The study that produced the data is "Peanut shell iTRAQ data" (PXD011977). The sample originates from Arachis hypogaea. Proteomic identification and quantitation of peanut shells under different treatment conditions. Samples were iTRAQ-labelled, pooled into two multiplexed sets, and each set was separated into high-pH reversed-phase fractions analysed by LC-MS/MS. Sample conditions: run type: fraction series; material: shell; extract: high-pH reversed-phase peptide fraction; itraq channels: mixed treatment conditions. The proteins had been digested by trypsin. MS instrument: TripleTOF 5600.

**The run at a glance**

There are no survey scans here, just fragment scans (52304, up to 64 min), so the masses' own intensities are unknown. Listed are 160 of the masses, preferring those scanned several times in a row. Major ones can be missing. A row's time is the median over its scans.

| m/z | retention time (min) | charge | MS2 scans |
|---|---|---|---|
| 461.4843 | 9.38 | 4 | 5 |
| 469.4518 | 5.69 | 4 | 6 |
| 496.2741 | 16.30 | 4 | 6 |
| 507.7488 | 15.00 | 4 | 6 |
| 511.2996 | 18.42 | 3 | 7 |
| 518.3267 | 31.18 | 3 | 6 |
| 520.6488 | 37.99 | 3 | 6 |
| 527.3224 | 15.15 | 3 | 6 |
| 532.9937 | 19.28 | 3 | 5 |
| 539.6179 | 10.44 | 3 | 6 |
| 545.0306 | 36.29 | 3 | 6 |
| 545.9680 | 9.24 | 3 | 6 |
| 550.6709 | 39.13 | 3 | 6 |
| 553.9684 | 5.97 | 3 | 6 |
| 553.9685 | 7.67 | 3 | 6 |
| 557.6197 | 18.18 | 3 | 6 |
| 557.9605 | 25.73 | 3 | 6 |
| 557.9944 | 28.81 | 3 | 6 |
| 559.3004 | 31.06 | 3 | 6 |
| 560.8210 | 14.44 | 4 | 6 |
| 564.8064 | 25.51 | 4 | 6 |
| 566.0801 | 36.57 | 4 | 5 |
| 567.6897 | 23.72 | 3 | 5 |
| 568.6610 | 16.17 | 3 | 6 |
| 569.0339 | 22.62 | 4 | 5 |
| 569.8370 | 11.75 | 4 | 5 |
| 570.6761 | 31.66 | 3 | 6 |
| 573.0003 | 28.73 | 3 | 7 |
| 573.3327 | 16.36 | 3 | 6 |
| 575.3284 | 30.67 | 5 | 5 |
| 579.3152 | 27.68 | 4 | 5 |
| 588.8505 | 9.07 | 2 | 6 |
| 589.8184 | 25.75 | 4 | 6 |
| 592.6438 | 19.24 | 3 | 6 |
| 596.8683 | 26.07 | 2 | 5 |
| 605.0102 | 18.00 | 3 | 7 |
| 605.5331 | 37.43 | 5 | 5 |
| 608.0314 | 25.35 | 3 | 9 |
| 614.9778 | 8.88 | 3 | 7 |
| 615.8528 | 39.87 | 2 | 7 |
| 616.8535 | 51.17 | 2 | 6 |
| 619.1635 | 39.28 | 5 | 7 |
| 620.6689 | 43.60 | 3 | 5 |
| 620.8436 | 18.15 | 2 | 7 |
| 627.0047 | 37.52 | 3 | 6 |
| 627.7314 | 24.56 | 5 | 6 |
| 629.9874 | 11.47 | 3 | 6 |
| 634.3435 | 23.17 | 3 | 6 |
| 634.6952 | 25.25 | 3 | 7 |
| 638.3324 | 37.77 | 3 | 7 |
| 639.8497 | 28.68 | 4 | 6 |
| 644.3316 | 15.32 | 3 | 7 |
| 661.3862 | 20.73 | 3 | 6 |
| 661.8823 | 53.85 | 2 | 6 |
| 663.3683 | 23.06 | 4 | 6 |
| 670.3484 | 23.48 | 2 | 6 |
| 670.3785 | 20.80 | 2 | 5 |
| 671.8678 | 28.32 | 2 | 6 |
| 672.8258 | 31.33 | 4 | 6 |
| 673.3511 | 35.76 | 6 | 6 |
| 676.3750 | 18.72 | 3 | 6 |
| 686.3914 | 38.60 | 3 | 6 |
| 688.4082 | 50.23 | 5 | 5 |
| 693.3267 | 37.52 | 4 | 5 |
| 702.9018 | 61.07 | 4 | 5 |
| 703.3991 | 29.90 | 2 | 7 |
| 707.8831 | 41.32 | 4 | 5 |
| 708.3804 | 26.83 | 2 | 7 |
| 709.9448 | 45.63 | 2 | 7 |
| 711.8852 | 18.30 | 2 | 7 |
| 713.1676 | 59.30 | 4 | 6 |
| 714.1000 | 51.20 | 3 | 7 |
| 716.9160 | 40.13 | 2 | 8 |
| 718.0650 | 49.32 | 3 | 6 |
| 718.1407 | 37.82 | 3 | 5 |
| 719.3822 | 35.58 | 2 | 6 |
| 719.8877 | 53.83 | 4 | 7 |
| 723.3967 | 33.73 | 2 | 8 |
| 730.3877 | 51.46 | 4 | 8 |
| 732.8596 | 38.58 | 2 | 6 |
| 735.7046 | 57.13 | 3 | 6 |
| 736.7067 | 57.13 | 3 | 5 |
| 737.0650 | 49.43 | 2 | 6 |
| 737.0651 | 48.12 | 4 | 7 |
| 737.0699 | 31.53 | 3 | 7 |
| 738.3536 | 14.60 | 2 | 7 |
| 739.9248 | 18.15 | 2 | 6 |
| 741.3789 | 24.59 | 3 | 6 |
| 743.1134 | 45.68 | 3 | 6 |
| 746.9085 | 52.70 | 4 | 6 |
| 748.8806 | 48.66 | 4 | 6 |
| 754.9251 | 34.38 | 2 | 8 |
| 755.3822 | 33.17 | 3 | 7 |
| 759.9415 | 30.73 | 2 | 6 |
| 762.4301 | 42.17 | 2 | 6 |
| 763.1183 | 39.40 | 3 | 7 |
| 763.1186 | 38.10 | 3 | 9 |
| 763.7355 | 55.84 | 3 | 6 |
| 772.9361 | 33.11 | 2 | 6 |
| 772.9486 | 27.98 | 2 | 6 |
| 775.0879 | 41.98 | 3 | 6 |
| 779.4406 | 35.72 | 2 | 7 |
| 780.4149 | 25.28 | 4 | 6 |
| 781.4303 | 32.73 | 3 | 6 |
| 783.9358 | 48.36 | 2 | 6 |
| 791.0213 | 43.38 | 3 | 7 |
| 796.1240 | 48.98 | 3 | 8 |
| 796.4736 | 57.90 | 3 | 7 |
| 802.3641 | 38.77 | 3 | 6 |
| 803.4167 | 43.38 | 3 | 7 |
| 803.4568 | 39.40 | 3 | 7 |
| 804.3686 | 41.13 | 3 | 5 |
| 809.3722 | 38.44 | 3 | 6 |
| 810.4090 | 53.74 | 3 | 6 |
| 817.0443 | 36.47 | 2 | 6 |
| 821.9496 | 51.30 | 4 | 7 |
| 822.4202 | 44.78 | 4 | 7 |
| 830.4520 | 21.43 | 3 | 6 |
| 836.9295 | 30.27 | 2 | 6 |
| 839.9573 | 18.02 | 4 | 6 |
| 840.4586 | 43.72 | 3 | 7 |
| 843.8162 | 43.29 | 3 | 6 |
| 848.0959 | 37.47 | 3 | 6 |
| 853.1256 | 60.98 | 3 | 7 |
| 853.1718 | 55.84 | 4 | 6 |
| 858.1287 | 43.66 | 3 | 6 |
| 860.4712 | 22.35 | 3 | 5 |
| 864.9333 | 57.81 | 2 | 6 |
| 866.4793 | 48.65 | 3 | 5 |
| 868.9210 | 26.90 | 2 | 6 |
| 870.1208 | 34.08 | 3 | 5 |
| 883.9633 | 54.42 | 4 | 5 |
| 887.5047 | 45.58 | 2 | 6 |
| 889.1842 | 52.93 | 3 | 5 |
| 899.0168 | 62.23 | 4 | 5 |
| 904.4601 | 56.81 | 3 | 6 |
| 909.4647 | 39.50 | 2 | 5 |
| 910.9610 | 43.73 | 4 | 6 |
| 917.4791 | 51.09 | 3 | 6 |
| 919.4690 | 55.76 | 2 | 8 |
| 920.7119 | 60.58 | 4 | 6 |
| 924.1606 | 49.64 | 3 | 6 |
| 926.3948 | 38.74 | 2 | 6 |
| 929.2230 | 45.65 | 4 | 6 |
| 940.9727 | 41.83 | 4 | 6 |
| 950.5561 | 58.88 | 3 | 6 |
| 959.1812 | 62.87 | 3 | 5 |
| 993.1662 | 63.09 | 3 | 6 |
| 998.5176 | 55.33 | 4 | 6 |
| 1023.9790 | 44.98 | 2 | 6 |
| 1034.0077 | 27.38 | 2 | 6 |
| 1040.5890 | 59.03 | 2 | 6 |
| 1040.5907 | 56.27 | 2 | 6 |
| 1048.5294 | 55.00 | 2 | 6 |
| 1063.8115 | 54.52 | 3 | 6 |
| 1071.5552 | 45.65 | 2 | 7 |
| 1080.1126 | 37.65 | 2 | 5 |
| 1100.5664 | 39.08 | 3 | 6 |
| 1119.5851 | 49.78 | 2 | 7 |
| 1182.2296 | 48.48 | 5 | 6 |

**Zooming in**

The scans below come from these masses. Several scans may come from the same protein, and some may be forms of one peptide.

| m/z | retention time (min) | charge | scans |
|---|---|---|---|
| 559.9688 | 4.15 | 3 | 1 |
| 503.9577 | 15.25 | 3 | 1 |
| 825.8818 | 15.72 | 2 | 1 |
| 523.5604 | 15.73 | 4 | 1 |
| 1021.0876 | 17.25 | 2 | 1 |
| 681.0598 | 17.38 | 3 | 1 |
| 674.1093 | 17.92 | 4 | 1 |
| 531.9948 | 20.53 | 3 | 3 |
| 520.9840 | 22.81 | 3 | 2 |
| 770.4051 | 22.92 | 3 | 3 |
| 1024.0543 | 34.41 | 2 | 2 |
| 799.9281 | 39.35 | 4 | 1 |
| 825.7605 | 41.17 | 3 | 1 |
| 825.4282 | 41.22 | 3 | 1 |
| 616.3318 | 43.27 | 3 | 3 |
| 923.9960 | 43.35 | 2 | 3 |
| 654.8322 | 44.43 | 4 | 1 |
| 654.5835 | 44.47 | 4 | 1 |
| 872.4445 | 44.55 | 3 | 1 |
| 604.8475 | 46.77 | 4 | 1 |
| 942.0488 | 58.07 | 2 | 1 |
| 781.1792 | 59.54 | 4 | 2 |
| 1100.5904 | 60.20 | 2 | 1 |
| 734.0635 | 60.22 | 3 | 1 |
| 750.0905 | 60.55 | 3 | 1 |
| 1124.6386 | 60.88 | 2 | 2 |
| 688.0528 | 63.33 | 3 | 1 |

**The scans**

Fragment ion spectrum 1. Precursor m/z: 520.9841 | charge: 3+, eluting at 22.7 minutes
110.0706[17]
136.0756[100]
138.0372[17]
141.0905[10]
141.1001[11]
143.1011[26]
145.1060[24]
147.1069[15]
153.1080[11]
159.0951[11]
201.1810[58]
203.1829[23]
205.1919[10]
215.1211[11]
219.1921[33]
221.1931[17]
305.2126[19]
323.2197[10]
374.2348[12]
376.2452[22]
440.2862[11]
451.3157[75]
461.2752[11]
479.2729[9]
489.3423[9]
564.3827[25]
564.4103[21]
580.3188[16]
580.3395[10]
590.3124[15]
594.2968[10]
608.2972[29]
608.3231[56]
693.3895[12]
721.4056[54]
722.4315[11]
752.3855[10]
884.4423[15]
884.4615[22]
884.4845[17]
Proposed sequence: [+304.2054]-SSELYILK[+304.2054]
Certainty: 99%
Ion assignments: 136.0756 = Imm-Y, 305.2126 = cleaved tag, 451.3157 = y(1), 461.2752 = b(2)-H2O, 479.2729 = b(2), 564.4103 = y(2), 580.3188 = a(3), 590.3124 = b(3)-H2O, 608.3231 = b(3), 721.4056 = b(4), 884.4615 = b(5)

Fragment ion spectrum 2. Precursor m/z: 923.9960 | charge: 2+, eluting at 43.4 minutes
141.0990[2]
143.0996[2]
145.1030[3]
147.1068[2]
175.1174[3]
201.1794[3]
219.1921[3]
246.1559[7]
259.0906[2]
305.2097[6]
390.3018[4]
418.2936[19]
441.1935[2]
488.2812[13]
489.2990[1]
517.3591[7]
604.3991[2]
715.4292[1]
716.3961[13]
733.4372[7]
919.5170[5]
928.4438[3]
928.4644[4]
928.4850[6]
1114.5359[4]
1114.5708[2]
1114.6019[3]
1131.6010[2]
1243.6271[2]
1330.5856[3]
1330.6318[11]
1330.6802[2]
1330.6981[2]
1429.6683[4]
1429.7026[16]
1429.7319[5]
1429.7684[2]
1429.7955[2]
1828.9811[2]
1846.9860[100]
Proposed sequence: [+304.2054]-IVSEWPDLDLEAR
Certainty: 99%
Ion assignments: 175.1174 = y(1), 246.1559 = y(2), 305.2097 = cleaved tag, 390.3018 = a(1), 418.2936 = b(1), 441.1935 = internal PDLD, 488.2812 = y(4), 517.3591 = b(2), 604.3991 = b(3), 715.4292 = b(4)-H2O, 716.3961 = y(6), 733.4372 = b(4), 919.5170 = b(5), 928.4644 = y(8), 1114.5359 = y(9), 1131.6010 = b(7), 1330.6318 = y(11), 1429.7026 = y(12), 1846.9860 = prec

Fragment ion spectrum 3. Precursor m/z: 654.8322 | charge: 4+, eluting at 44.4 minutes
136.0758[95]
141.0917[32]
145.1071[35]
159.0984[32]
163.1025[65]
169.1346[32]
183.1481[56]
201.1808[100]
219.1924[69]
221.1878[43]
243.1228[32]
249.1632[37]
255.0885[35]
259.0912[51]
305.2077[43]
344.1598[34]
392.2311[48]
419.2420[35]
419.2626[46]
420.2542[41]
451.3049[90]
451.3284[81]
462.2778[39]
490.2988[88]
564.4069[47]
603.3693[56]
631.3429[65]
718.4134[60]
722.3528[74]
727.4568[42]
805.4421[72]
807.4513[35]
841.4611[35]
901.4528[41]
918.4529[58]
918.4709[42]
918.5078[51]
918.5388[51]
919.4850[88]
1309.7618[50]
Proposed sequence: [+304.2054]-NALDSLQSAFSMQPVGSQFQR selected as M+1
Certainty: 75%
Alternative assignments: [+304.2054]-NALDSLQSAFSMQ[+0.9840]PVGSQFQR - 5%
The 1 Da shift has two readings: isotope or deamidation.
Ion assignments, taking the likeliest candidate: 419.2626 = b(1), 490.2988 = b(2), 603.3693 = b(3), 718.4134 = b(4), 722.3528 = y(6), 805.4421 = b(5), 901.4528 = y(8)-NH3, 918.4709 = y(8), 918.5078 = b(6)

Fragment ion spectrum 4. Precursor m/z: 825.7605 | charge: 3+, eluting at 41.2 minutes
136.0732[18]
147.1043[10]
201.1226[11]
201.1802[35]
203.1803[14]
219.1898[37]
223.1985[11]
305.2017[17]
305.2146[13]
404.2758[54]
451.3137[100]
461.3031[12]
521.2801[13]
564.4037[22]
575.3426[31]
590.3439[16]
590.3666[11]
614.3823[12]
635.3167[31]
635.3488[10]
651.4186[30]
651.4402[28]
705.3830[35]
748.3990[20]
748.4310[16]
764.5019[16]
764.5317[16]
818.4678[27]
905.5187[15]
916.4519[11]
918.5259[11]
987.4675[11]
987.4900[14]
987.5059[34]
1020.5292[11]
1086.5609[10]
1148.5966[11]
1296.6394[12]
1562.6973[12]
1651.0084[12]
Proposed sequence: [+304.2054]-VWDLSDQDNDSMLSLK[+304.2054] selected as M+1
Certainty: 90%
Alternative assignments: [+304.2054]-VWDLSDQDN[+0.9840]DSMLSLK[+304.2054] - 5%
The 1 Da shift has two readings: isotope or deamidation.
Ion assignments, taking the likeliest candidate: 201.1226 = internal LS, 305.2146 = cleaved tag, 404.2758 = b(1), 451.3137 = y(1), 564.4037 = y(2), 590.3666 = b(2), 651.4402 = y(3), 705.3830 = b(3), 764.5317 = y(4), 818.4678 = b(4), 905.5187 = b(5), 1020.5292 = b(6), 1148.5966 = b(7), 1562.6973 = b(11)-NH3

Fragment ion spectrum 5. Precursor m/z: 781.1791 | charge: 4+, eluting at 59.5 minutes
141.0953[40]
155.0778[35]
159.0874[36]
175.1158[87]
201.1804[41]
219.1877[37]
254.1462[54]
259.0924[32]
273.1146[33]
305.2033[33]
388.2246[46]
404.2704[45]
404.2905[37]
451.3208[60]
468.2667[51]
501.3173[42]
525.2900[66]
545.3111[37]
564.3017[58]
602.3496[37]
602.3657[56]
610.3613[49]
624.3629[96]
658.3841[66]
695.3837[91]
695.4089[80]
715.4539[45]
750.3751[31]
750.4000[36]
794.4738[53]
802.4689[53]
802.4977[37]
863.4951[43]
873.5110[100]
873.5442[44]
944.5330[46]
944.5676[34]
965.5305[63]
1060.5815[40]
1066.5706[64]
Proposed sequence: [+304.2054]-YGVAVGNTPGVLTETTAELAASLTLAAAR
Certainty: 99%
Ion assignments: 175.1158 = y(1), 254.1462 = internal PGV, 388.2246 = y(4), 468.2667 = b(1), 501.3173 = y(5), 525.2900 = b(2), 602.3657 = y(6), 624.3629 = b(3), 695.4089 = b(4), 715.4539 = y(7), 794.4738 = b(5), 802.4689 = y(8), 873.5110 = y(9), 944.5676 = y(10), 965.5305 = b(7), 1066.5706 = b(8)

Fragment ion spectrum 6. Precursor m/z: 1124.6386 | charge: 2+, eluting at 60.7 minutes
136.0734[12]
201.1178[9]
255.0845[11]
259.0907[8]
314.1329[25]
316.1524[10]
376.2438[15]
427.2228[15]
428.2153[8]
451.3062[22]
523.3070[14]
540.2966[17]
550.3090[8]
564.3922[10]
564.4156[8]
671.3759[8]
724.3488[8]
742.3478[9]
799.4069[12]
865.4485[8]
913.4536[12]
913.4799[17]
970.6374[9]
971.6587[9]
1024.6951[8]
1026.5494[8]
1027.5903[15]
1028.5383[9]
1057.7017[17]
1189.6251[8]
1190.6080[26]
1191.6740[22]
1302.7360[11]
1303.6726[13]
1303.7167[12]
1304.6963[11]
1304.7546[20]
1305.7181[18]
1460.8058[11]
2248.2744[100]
Proposed sequence: [+304.2054]-SSAMSIIDDYLALLK[+304.2054]
Certainty: 60%
Ion assignments: 136.0734 = Imm-Y, 550.3090 = b(3), 564.3922 = y(2), 2248.2744 = prec

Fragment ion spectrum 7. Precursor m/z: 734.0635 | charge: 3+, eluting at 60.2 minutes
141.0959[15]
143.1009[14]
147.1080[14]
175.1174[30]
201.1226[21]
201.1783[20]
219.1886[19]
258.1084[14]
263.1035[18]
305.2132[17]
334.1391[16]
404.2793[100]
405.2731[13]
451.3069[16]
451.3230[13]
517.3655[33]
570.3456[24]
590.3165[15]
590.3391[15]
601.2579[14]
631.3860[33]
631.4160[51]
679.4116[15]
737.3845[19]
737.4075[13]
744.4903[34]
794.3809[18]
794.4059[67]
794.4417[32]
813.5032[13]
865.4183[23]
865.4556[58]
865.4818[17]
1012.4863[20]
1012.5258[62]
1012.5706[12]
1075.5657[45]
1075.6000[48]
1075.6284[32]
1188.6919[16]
Proposed sequence: [+304.2054]-VINLSEDIFAGFNSTLR
Certainty: 99%
Ion assignments: 175.1174 = y(1), 201.1226 = internal LS, 305.2132 = cleaved tag, 404.2793 = b(1), 517.3655 = b(2), 590.3165 = y(5), 631.4160 = b(3), 737.3845 = y(6), 744.4903 = b(4), 794.4059 = y(7), 813.5032 = b(5)-H2O, 865.4556 = y(8), 1012.5258 = y(9), 1075.6000 = b(7), 1188.6919 = b(8)

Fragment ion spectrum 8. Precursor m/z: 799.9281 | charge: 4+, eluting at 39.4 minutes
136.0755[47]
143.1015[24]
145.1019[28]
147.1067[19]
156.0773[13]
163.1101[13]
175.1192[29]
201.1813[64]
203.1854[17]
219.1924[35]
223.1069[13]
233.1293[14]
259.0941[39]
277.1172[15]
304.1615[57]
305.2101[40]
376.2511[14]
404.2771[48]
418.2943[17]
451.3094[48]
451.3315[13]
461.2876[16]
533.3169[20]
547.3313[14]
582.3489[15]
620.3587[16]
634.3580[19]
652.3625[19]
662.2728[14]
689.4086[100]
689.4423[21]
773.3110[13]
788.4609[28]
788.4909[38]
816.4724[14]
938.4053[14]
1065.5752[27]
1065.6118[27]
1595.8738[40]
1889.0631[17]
Proposed sequence: [+304.2054]-VGLDVFEDEPYMK[+304.2054]PGLSEMK[+304.2054]
Certainty: 90%
Ion assignments: 136.0755 = Imm-Y, 305.2101 = cleaved tag, 404.2771 = b(1), 451.3094 = y(1), 582.3489 = y(2), 689.4086 = b(4), 788.4909 = b(5), 1065.5752 = y(7), 1889.0631 = y(11)

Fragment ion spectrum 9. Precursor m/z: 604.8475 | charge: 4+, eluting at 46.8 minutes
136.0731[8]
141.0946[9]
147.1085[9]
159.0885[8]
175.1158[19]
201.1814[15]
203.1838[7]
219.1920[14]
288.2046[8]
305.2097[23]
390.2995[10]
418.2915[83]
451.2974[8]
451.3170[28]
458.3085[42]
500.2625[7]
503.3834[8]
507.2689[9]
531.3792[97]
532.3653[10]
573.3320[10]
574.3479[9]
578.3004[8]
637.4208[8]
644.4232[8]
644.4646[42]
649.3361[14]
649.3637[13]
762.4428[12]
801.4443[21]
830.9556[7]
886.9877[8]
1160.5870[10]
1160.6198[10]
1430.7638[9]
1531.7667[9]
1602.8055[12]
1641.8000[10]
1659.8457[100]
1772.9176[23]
Proposed sequence: [+304.2054]-ILILGATNRPFDLDDAVIR
Certainty: 99%
Ion assignments: 175.1158 = y(1), 288.2046 = y(2), 305.2097 = cleaved tag, 390.2995 = a(1), 418.2915 = b(1), 458.3085 = y(4), 503.3834 = a(2), 531.3792 = b(2), 573.3320 = y(5), 644.4646 = b(3), 801.4443 = y(7), 1160.5870 = y(10), 1430.7638 = y(12), 1531.7667 = y(13), 1602.8055 = y(14), 1659.8457 = y(15), 1772.9176 = y(16)

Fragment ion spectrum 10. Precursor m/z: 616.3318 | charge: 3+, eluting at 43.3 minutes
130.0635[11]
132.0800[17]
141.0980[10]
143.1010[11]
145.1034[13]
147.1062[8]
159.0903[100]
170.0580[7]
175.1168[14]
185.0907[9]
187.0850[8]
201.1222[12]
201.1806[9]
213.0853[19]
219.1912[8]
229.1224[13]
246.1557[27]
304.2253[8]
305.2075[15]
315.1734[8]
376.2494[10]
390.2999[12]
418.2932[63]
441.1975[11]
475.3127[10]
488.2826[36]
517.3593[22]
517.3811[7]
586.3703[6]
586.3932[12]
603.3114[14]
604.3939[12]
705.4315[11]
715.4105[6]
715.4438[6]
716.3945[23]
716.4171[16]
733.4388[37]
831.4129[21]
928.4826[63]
Same neutral mass as scan 2, at another charge and at about the same time. The peaks in common include scan 2's b(2), b(3), b(4), y(1), y(2), y(4), y(6) and y(8).
Proposed sequence: [+304.2054]-IVSEWPDLDLEAR
Certainty: 99%
Ion assignments: 159.0903 = Imm-W, 175.1168 = y(1), 185.0907 = internal PD-CO, 213.0853 = internal PD, 246.1557 = y(2), 390.2999 = a(1), 418.2932 = b(1), 441.1975 = internal PDLD, 488.2826 = y(4), 517.3593 = b(2), 586.3932 = b(3)-H2O, 603.3114 = y(5), 604.3939 = b(3), 716.3945 = y(6), 733.4388 = b(4), 831.4129 = y(7), 928.4826 = y(8)

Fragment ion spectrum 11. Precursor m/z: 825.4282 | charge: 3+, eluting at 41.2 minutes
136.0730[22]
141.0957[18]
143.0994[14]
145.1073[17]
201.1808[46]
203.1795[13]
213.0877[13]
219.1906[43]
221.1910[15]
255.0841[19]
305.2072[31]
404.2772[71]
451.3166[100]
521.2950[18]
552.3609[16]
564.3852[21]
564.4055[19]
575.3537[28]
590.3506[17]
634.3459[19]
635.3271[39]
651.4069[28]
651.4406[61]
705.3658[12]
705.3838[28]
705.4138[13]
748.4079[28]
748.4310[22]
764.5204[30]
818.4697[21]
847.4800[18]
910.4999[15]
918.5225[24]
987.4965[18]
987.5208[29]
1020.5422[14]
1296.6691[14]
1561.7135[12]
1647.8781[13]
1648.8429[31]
Proposed sequence: [+304.2054]-VWDLSDQDNDSMLSLK[+304.2054]
Certainty: 99%
Ion assignments: 404.2772 = b(1), 451.3166 = y(1), 564.4055 = y(2), 590.3506 = b(2), 651.4406 = y(3), 705.3838 = b(3), 764.5204 = y(4), 818.4697 = b(4), 1020.5422 = b(6), 1561.7135 = b(11)-H2O

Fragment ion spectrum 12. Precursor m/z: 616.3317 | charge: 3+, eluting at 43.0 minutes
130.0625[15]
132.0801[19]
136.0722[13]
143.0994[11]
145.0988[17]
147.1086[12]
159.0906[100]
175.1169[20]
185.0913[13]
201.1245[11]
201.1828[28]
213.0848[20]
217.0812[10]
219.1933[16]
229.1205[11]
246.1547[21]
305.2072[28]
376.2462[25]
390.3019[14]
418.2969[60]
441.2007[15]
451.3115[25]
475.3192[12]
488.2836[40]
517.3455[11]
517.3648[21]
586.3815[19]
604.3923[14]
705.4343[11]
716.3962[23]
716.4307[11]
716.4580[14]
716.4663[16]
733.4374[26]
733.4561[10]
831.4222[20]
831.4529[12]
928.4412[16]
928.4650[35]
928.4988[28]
The same precursor as scan 10 and at about the same time. Recurring here: that scan's b(3), b(4), y(1), y(2), y(4), y(6), y(7) and y(8).
Proposed sequence: [+304.2054]-IVSEWPDLDLEAR
Certainty: 99%
Ion assignments: 159.0906 = Imm-W, 175.1169 = y(1), 185.0913 = internal PD-CO, 213.0848 = internal PD, 217.0812 = internal SE, 246.1547 = y(2), 390.3019 = a(1), 418.2969 = b(1), 441.2007 = internal PDLD, 488.2836 = y(4), 517.3648 = b(2), 586.3815 = b(3)-H2O, 604.3923 = b(3), 716.3962 = y(6), 733.4374 = b(4), 831.4222 = y(7), 928.4650 = y(8)

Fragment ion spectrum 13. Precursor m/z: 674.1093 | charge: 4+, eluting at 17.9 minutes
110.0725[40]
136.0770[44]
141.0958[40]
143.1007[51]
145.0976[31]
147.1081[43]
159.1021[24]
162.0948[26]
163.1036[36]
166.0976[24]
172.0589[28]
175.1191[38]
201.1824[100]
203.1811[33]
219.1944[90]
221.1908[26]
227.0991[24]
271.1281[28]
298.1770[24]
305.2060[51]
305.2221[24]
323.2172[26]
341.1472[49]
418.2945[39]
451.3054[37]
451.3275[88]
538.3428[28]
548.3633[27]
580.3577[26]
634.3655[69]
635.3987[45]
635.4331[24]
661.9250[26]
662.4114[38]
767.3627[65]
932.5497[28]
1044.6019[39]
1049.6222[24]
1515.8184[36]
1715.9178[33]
Proposed sequence: [+304.2054]-SEMDPISINYTSGTTSRPK[+304.2054] selected as M+1
Certainty: 35%
Ion assignments: 136.0770 = Imm-Y, 548.3633 = y(2), 767.3627 = b(4), 1515.8184 = y(11), 1715.9178 = y(13)

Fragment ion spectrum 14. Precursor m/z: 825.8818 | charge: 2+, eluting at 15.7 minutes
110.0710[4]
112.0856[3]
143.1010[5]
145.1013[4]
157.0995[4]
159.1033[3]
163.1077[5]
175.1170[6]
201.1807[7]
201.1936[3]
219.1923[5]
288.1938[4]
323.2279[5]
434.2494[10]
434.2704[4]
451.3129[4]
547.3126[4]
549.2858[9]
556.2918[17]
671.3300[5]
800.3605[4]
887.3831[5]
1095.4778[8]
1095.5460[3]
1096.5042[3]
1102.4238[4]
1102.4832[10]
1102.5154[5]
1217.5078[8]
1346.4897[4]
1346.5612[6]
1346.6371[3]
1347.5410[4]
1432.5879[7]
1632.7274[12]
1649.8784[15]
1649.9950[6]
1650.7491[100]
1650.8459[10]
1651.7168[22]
Proposed sequence: [+304.2054]-EDNTSEDFSFR
Certainty: 99%
Ion assignments: 112.0856 = Imm-R-NH3, 175.1170 = y(1), 434.2494 = b(1), 549.2858 = b(2), 556.2918 = y(4), 800.3605 = y(6), 887.3831 = y(7), 1095.4778 = b(7), 1102.4832 = y(9), 1217.5078 = y(10), 1650.7491 = prec

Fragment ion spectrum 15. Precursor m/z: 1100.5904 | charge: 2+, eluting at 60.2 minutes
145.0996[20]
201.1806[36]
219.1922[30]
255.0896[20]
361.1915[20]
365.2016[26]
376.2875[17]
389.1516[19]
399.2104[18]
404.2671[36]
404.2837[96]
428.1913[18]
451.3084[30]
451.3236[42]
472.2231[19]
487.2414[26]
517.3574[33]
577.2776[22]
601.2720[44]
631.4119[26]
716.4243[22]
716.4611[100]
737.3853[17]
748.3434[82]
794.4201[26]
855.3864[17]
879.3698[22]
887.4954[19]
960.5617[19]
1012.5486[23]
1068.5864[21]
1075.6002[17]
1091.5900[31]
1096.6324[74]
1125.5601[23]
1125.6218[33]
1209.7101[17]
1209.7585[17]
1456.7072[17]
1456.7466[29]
The same neutral mass as scan 7, in a different charge state and at about the same time. Shared peaks include scan 7's b(1), b(2), b(3), b(7), y(6) and y(7).
Proposed sequence: [+304.2054]-VINLSEDIFAGFNSTLR
Certainty: 99%
Ion assignments: 376.2875 = a(1), 404.2837 = b(1), 517.3574 = b(2), 631.4119 = b(3), 737.3853 = y(6), 794.4201 = y(7), 960.5617 = b(6), 1075.6002 = b(7), 1091.5900 = prec-H2O²⁺, 1125.6218 = y(10), 1456.7072 = y(13)

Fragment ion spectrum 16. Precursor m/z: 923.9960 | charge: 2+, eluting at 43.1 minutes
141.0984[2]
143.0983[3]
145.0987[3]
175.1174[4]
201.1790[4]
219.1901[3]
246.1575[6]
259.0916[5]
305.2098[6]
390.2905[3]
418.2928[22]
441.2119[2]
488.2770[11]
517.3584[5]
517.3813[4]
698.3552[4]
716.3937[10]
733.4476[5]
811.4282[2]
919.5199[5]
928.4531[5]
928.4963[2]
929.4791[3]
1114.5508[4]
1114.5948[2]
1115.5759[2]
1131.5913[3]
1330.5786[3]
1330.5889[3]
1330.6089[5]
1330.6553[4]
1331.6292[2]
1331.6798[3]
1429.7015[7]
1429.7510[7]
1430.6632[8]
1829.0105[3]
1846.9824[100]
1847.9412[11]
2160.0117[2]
The same precursor as scan 2 and at about the same time. Recurring here: that scan's b(7), y(1), y(2), y(4), y(6), y(9), y(11) and y(12).
Proposed sequence: [+304.2054]-IVSEWPDLDLEAR
Certainty: 99%
Ion assignments: 175.1174 = y(1), 246.1575 = y(2), 305.2098 = cleaved tag, 418.2928 = b(1), 488.2770 = y(4), 517.3584 = b(2), 716.3937 = y(6), 733.4476 = b(4), 919.5199 = b(5), 1114.5508 = y(9), 1131.5913 = b(7), 1330.6089 = y(11), 1429.7015 = y(12), 1846.9824 = prec

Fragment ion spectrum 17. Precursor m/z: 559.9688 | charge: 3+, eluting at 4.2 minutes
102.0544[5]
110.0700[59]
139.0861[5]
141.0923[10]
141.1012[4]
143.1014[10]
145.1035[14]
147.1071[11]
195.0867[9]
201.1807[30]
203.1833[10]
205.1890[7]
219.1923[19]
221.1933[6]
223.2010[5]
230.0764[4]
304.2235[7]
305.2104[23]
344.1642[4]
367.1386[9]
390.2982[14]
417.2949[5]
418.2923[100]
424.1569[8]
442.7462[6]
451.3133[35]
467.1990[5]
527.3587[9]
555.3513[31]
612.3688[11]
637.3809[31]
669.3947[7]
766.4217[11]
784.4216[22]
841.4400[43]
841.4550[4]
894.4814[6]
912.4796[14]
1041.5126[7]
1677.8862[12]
Proposed sequence: [+304.2054]-IHGGDGAEGEK[+304.2054]
Certainty: 99%
Ion assignments: 102.0544 = Imm-E, 110.0700 = Imm-H, 195.0867 = internal HG, 230.0764 = internal GGD, 305.2104 = cleaved tag, 390.2982 = a(1), 418.2923 = b(1), 451.3133 = y(1), 527.3587 = a(2), 555.3513 = b(2), 612.3688 = b(3), 637.3809 = y(3), 669.3947 = b(4), 766.4217 = y(4), 784.4216 = b(5), 841.4400 = b(6), 894.4814 = y(6), 912.4796 = b(7), 1041.5126 = b(8), 1677.8862 = prec

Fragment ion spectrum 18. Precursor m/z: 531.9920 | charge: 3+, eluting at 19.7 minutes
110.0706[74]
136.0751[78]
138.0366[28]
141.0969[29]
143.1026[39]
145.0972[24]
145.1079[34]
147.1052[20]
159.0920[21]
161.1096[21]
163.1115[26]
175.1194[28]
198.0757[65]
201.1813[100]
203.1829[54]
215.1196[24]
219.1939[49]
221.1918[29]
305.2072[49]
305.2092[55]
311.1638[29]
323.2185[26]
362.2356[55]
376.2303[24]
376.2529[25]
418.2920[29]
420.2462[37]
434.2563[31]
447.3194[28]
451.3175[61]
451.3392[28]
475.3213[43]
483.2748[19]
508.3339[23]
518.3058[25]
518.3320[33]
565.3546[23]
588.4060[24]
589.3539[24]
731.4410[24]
Proposed sequence: [+304.2054]-AAAAAAVELAK[+304.2054]
Certainty: 55%
Ion assignments: 376.2529 = b(1), 451.3175 = y(1), 518.3320 = b(3), 565.3546 = y(9)-H2O²⁺, 589.3539 = b(4), 731.4410 = b(6)

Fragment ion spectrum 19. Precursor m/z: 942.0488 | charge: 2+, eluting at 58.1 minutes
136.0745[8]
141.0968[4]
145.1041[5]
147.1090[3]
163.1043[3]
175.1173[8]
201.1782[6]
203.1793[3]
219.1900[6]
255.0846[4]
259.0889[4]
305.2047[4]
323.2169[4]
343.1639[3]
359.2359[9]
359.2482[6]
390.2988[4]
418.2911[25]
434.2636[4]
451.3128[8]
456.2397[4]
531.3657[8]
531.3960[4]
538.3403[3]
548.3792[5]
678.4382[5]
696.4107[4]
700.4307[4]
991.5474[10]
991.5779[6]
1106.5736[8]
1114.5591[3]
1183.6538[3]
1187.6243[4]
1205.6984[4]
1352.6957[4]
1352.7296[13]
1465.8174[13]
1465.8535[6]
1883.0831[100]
Proposed sequence: [+304.2054]-ILFVDYQLLEVAR
Certainty: 99%
Ion assignments: 136.0745 = Imm-Y, 175.1173 = y(1), 390.2988 = a(1), 418.2911 = b(1), 531.3657 = b(2), 678.4382 = b(3), 700.4307 = y(6), 991.5474 = y(8), 1106.5736 = y(9), 1183.6538 = b(7), 1187.6243 = y(10)-H2O, 1352.7296 = y(11), 1465.8174 = y(12), 1883.0831 = prec

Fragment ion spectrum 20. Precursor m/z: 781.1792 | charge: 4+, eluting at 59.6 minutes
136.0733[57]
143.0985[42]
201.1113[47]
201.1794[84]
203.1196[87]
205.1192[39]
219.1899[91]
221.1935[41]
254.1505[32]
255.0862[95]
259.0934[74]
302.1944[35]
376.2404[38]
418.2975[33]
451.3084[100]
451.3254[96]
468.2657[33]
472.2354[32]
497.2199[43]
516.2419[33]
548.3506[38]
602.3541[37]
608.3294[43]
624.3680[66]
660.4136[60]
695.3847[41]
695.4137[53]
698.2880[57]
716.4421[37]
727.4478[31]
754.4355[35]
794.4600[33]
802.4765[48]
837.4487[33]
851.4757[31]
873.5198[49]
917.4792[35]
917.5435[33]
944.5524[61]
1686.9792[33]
The same precursor as scan 5 and at about the same time. Recurring here: that scan's b(3), b(4), b(5), y(6), y(8), y(9) and y(10).
Proposed sequence: [+304.2054]-YGVAVGNTPGVLTETTAELAASLTLAAAR
Certainty: 90%
Ion assignments: 136.0733 = Imm-Y, 254.1505 = internal PGV, 602.3541 = y(6), 624.3680 = b(3), 695.4137 = b(4), 794.4600 = b(5), 802.4765 = y(8), 873.5198 = y(9), 944.5524 = y(10)

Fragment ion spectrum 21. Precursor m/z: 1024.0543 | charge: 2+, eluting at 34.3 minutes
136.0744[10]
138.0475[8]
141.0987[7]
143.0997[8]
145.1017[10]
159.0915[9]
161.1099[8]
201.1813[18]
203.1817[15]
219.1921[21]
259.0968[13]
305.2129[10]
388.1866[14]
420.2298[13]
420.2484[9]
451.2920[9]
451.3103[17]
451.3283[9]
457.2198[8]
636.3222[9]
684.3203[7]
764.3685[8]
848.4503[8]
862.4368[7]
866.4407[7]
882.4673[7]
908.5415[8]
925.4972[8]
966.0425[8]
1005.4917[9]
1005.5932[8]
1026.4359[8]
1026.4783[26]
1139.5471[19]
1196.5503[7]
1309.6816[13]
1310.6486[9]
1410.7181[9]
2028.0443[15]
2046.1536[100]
Proposed sequence: [+304.2054]-DSEQFDLGITWK[+304.2054]
Certainty: 99%
Ion assignments: 159.0915 = Imm-W, 305.2129 = cleaved tag, 451.3103 = y(1), 636.3222 = b(3), 764.3685 = b(4), 908.5415 = y(5), 1026.4783 = b(6), 1139.5471 = b(7), 1196.5503 = b(8), 1309.6816 = b(9), 1410.7181 = b(10)

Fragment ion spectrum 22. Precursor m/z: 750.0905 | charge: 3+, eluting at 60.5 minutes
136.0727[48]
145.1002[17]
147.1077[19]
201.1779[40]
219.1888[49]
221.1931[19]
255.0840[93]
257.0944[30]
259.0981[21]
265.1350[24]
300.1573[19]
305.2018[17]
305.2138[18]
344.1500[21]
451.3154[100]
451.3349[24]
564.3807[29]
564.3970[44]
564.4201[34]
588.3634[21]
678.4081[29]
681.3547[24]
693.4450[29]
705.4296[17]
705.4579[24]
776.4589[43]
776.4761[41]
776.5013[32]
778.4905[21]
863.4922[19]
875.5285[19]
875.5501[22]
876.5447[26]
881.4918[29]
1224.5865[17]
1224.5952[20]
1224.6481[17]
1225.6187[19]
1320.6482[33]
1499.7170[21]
Proposed sequence: [+304.2054]-SSAMSIIDDYLALLK[+304.2054]
Certainty: 90%
Ion assignments: 305.2138 = cleaved tag, 451.3154 = y(1), 564.3970 = y(2), 681.3547 = b(4), 1224.5952 = b(9)

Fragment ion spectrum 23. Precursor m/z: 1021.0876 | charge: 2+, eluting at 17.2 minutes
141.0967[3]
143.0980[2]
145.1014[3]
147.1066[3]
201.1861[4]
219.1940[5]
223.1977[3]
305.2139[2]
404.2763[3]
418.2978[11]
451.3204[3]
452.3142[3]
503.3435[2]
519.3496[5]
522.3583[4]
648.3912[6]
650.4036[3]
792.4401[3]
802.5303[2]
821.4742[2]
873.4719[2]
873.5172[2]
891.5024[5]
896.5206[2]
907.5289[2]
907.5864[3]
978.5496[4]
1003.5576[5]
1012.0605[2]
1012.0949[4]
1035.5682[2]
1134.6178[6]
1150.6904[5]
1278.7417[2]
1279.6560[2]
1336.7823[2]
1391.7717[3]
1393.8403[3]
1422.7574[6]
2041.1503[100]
Proposed sequence: [+304.2054]-LTEGSVSGVSGIQAK[+304.2054]
Certainty: 99%
Ion assignments: 305.2139 = cleaved tag, 418.2978 = b(1), 451.3204 = y(1), 519.3496 = b(2), 522.3583 = y(2), 648.3912 = b(3), 650.4036 = y(3), 792.4401 = b(5), 873.5172 = b(6)-H2O, 891.5024 = b(6), 978.5496 = b(7), 1012.0949 = prec-H2O²⁺, 1035.5682 = b(8), 1134.6178 = b(9), 1150.6904 = y(9), 1336.7823 = y(11), 1391.7717 = b(12)

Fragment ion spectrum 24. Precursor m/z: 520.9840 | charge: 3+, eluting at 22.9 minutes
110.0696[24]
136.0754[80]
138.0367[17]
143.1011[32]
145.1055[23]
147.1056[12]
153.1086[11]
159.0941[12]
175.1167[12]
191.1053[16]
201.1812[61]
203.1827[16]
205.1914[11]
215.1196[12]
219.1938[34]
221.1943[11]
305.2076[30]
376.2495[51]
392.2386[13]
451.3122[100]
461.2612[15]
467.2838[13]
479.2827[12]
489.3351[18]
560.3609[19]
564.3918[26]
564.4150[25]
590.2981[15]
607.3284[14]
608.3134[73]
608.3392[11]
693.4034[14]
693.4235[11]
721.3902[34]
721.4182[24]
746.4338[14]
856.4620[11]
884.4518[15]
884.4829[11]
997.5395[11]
Same precursor as scan 1 and at about the same time. Recurring here: that scan's b(3), b(4), b(5) and y(1).
Proposed sequence: [+304.2054]-SSELYILK[+304.2054]
Certainty: 99%
Ion assignments: 136.0754 = Imm-Y, 305.2076 = cleaved tag, 392.2386 = b(1), 451.3122 = y(1), 461.2612 = b(2)-H2O, 564.3918 = y(2), 590.2981 = b(3)-H2O, 608.3134 = b(3), 693.4034 = a(4), 721.3902 = b(4), 856.4620 = a(5), 884.4518 = b(5), 997.5395 = b(6)

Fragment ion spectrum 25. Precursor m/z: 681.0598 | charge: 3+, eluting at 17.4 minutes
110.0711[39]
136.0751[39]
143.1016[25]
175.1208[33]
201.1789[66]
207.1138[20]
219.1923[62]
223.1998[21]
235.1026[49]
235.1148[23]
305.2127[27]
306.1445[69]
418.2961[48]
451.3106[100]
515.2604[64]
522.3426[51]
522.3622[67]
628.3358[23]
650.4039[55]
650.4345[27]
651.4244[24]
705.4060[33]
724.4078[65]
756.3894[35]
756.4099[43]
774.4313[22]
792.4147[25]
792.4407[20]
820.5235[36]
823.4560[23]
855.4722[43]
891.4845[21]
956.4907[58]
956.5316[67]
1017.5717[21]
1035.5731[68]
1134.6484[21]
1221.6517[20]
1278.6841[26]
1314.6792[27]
The same neutral mass as scan 23, at another charge and at about the same time. Recurring here: that scan's b(1), b(5), b(8), y(1), y(2) and y(3).
Proposed sequence: [+304.2054]-LTEGSVSGVSGIQAK[+304.2054]
Certainty: 99%
Ion assignments: 305.2127 = cleaved tag, 418.2961 = b(1), 451.3106 = y(1), 522.3622 = y(2), 650.4039 = y(3), 705.4060 = b(4), 774.4313 = b(5)-H2O, 792.4407 = b(5), 820.5235 = y(5), 1017.5717 = b(8)-H2O, 1035.5731 = b(8), 1134.6484 = b(9), 1221.6517 = b(10), 1278.6841 = b(11)

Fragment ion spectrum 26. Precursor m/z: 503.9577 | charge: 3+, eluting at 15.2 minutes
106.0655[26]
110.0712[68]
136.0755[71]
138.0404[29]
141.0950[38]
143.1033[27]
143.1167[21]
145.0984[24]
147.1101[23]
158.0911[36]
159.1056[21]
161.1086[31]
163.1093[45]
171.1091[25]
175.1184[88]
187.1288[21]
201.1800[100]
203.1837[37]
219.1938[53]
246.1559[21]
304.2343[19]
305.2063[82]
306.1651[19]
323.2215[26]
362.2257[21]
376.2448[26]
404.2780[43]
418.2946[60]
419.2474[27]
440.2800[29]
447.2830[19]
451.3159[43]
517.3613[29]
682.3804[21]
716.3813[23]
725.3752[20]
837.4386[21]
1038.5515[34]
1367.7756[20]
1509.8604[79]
Proposed sequence: [+304.2054]-IYGRDELLAR
Certainty: 99%
Ion assignments: 136.0755 = Imm-Y, 158.0911 = y(1)-NH3, 175.1184 = y(1), 246.1559 = y(2), 418.2946 = b(1), 716.3813 = y(6), 1038.5515 = b(6), 1509.8604 = prec

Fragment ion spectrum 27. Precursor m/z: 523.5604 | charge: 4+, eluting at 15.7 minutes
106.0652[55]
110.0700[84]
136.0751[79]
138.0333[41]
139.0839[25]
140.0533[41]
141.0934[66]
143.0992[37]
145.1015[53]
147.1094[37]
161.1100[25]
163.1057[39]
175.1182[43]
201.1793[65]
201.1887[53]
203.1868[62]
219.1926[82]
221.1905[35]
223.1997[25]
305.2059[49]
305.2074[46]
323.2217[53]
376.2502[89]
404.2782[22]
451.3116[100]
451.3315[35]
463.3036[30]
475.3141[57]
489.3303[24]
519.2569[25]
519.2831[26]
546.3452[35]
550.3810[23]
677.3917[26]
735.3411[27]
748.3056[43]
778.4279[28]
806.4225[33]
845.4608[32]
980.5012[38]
Proposed sequence: unknown

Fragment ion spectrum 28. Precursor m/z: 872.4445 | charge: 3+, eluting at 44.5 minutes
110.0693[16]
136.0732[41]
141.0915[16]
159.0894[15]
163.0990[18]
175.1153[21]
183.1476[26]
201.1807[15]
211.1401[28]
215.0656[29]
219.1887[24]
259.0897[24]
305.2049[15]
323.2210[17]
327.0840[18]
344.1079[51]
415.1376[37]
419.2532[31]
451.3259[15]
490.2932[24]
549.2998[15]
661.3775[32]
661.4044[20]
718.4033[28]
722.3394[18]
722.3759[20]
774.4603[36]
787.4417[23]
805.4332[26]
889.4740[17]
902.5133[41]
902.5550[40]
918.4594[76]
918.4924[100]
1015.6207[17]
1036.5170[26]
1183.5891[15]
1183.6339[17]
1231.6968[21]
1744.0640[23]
Proposed sequence: [+304.2054]-NALDSLQSAFSMQPVGSQFQR
Certainty: 90%
Ion assignments: 419.2532 = b(1), 490.2932 = b(2), 718.4033 = b(4), 805.4332 = b(5), 918.4924 = y(8)

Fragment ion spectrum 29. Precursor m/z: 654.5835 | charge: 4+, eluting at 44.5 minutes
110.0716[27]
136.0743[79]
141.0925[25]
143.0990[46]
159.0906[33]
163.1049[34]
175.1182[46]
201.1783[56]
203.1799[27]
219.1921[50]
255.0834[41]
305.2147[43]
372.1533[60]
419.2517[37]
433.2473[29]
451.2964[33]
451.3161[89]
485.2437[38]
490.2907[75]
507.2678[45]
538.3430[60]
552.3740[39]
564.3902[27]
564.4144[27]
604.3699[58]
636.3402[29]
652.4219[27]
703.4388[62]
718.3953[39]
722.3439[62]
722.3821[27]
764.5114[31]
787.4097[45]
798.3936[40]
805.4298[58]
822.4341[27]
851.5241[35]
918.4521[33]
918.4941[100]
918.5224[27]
Same neutral mass as scan 28, at another charge and at about the same time. The peaks in common include scan 28's b(1), b(2), b(4), b(5) and y(8).
Proposed sequence: [+304.2054]-NALDSLQSAFSMQPVGSQFQR
Certainty: 90%
Ion assignments: 175.1182 = y(1), 419.2517 = b(1), 490.2907 = b(2), 718.3953 = b(4), 722.3439 = y(6), 787.4097 = b(5)-H2O, 805.4298 = b(5), 918.4941 = y(8), 918.5224 = b(6)

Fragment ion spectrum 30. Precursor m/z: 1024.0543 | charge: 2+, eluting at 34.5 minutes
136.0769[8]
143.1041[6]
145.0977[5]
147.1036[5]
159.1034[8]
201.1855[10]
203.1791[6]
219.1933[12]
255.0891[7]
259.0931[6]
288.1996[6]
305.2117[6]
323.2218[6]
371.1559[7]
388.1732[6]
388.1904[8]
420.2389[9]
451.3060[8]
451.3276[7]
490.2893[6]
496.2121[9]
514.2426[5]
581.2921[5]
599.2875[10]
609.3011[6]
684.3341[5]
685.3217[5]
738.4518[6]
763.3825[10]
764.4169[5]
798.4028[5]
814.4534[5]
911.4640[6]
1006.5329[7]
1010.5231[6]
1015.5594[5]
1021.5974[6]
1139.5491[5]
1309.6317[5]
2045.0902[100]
Proposed sequence: [+304.2054]-DSEQFDLGITWK[+304.2054]
Certainty: 90%
Ion assignments: 305.2117 = cleaved tag, 420.2389 = b(1), 738.4518 = y(3), 1139.5491 = b(7), 1309.6317 = b(9)

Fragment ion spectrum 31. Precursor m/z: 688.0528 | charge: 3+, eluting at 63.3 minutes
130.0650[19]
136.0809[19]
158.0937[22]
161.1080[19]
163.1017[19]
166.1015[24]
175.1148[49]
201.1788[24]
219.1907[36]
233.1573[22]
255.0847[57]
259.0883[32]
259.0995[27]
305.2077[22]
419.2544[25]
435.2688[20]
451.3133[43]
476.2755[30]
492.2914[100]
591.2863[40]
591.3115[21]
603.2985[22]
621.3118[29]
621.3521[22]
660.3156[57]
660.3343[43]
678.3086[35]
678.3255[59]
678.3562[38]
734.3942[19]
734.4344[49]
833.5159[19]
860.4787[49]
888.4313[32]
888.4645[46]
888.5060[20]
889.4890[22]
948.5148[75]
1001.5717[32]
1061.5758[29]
Proposed sequence: [+304.2054]-NGDSPLLLDVLEGFLR
Certainty: 99%
Ion assignments: 158.0937 = y(1)-NH3, 419.2544 = b(1), 435.2688 = y(3), 476.2755 = b(2), 492.2914 = y(4), 591.3115 = b(3), 660.3343 = b(4)-H2O, 678.3255 = b(4), 860.4787 = a(6), 888.4645 = b(6), 948.5148 = y(8), 1001.5717 = b(7)

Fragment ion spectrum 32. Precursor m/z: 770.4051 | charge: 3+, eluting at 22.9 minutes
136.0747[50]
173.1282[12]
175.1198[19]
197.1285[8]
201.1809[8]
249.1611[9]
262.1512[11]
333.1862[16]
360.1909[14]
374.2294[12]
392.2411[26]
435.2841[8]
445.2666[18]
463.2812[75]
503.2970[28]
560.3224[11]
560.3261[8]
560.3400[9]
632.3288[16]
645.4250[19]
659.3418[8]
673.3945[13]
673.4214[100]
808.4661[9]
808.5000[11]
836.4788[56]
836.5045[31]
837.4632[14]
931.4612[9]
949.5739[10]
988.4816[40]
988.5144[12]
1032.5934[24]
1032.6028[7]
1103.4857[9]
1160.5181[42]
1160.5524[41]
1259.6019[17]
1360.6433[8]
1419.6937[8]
Proposed sequence: [+304.2054]-SAPIYITVGDGGNQEGLASR
Certainty: 99%
Ion assignments: 136.0747 = Imm-Y, 175.1198 = y(1), 262.1512 = y(2), 333.1862 = y(3), 392.2411 = b(1), 435.2841 = a(2), 445.2666 = b(2)-H2O, 463.2812 = b(2), 503.2970 = y(5), 560.3400 = b(3), 632.3288 = y(6), 645.4250 = a(4), 673.4214 = b(4), 836.4788 = b(5), 931.4612 = y(9), 949.5739 = b(6), 988.4816 = y(10), 1032.6028 = b(7)-H2O, 1103.4857 = y(11), 1160.5181 = y(12), 1259.6019 = y(13), 1360.6433 = y(14)

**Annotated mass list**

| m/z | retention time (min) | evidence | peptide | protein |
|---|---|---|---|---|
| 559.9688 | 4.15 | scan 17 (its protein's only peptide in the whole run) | [+304.2054]-IHGGDGAEGEK[+304.2054] | Uncharacterized protein (A0A445CSM1) (rests on one peptide) |
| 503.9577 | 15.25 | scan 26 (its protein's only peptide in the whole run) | [+304.2054]-IYGRDELLAR | CP-type G domain-containing protein (A0A445A664) (rests on one peptide) |
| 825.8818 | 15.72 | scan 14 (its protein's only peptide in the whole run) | [+304.2054]-EDNTSEDFSFR | Protein DCL (A0A445EGY8) (rests on one peptide) |
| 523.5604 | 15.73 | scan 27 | unassigned | - |
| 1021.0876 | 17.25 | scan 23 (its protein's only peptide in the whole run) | [+304.2054]-LTEGSVSGVSGIQAK[+304.2054] | DYW domain-containing protein (A0A445AAW1) (rests on one peptide) |
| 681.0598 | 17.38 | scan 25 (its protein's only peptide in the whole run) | [+304.2054]-LTEGSVSGVSGIQAK[+304.2054] | DYW domain-containing protein (A0A445AAW1) (rests on one peptide) |
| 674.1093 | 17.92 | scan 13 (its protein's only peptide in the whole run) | [+304.2054]-SEMDPISINYTSGTTSRPK[+304.2054] selected as M+1 (only a guess) | Acyl-activating enzyme 2 (A0A445EU39), if the peptide is right (rests on one peptide) |
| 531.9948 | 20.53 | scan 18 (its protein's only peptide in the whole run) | [+304.2054]-AAAAAAVELAK[+304.2054] (uncertain) | Peroxisomal membrane protein PEX14 (A0A444XCK2), if the peptide is right (rests on one peptide) |
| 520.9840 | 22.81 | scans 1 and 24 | [+304.2054]-SSELYILK[+304.2054] | UDP-glucose:glycoprotein glucosyltransferase (A0A445BA60) |
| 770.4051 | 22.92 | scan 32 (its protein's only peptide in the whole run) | [+304.2054]-SAPIYITVGDGGNQEGLASR | Purple acid phosphatase (A0A445EMV2) (rests on one peptide) |
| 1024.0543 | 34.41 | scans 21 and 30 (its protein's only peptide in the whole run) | [+304.2054]-DSEQFDLGITWK[+304.2054] | GPI transamidase component PIG-T (A0A444XFQ6) (rests on one peptide) |
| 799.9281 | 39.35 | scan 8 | [+304.2054]-VGLDVFEDEPYMK[+304.2054]PGLSEMK[+304.2054] | glycerate dehydrogenase (A0A6B9VGE8) |
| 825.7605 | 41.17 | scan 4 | [+304.2054]-VWDLSDQDNDSMLSLK[+304.2054] selected as M+1 | Uncharacterized protein (A0A445BRQ3) |
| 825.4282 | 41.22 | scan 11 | [+304.2054]-VWDLSDQDNDSMLSLK[+304.2054] | Uncharacterized protein (A0A445BRQ3) |
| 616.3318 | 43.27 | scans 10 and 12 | [+304.2054]-IVSEWPDLDLEAR | UDP-glucose:glycoprotein glucosyltransferase (A0A445BA60) |
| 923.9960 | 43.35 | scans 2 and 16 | [+304.2054]-IVSEWPDLDLEAR | UDP-glucose:glycoprotein glucosyltransferase (A0A445BA60) |
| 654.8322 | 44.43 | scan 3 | [+304.2054]-NALDSLQSAFSMQPVGSQFQR selected as M+1 (uncertain) | Uncharacterized protein (A0A445BRQ3) |
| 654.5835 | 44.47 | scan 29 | [+304.2054]-NALDSLQSAFSMQPVGSQFQR | Uncharacterized protein (A0A445BRQ3) |
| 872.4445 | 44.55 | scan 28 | [+304.2054]-NALDSLQSAFSMQPVGSQFQR | Uncharacterized protein (A0A445BRQ3) |
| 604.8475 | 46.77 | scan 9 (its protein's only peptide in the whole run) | [+304.2054]-ILILGATNRPFDLDDAVIR | AAA+ ATPase domain-containing protein (A0A445A7U7) (rests on one peptide) |
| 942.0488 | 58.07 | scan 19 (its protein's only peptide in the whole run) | [+304.2054]-ILFVDYQLLEVAR | Acyl-activating enzyme 2 (A0A445EU39) (rests on one peptide) |
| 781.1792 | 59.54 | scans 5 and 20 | [+304.2054]-YGVAVGNTPGVLTETTAELAASLTLAAAR | glycerate dehydrogenase (A0A6B9VGE8) |
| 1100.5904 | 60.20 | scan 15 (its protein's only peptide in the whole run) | [+304.2054]-VINLSEDIFAGFNSTLR | 1,3-beta-glucan synthase (A0A445D9U5) (rests on one peptide) |
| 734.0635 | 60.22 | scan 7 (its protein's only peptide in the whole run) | [+304.2054]-VINLSEDIFAGFNSTLR | 1,3-beta-glucan synthase (A0A445D9U5) (rests on one peptide) |
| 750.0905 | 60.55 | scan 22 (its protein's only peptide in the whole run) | [+304.2054]-SSAMSIIDDYLALLK[+304.2054] | Protein-ribulosamine 3-kinase, chloroplastic (A0A445E688) (rests on one peptide) |
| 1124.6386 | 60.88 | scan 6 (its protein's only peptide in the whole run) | [+304.2054]-SSAMSIIDDYLALLK[+304.2054] (uncertain) | Protein-ribulosamine 3-kinase, chloroplastic (A0A445E688), if the peptide is right (rests on one peptide) |
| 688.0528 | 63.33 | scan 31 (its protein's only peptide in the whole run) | [+304.2054]-NGDSPLLLDVLEGFLR | Uncharacterized protein (A0A445BDV2) (rests on one peptide) |

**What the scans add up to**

- Scans 1, 2, 10, 12, 16 and 24: 2 peptides of UDP-glucose:glycoprotein glucosyltransferase (Ahy_A10g050686, A0A445BA60). These scans cover residues 1233-1240 and 1587-1599 of its 1638 residues.
- Scans 3, 4, 11, 28 and 29: 2 peptides of Uncharacterized protein (Ahy_A08g037763, A0A445BRQ3). These scans cover residues 363-383 and 484-499 of its 1181 residues.
- Scans 5, 8 and 20: 2 peptides of glycerate dehydrogenase (DS421_19g670680, A0A6B9VGE8). These scans cover residues 510-538 and 696-715 of its 788 residues.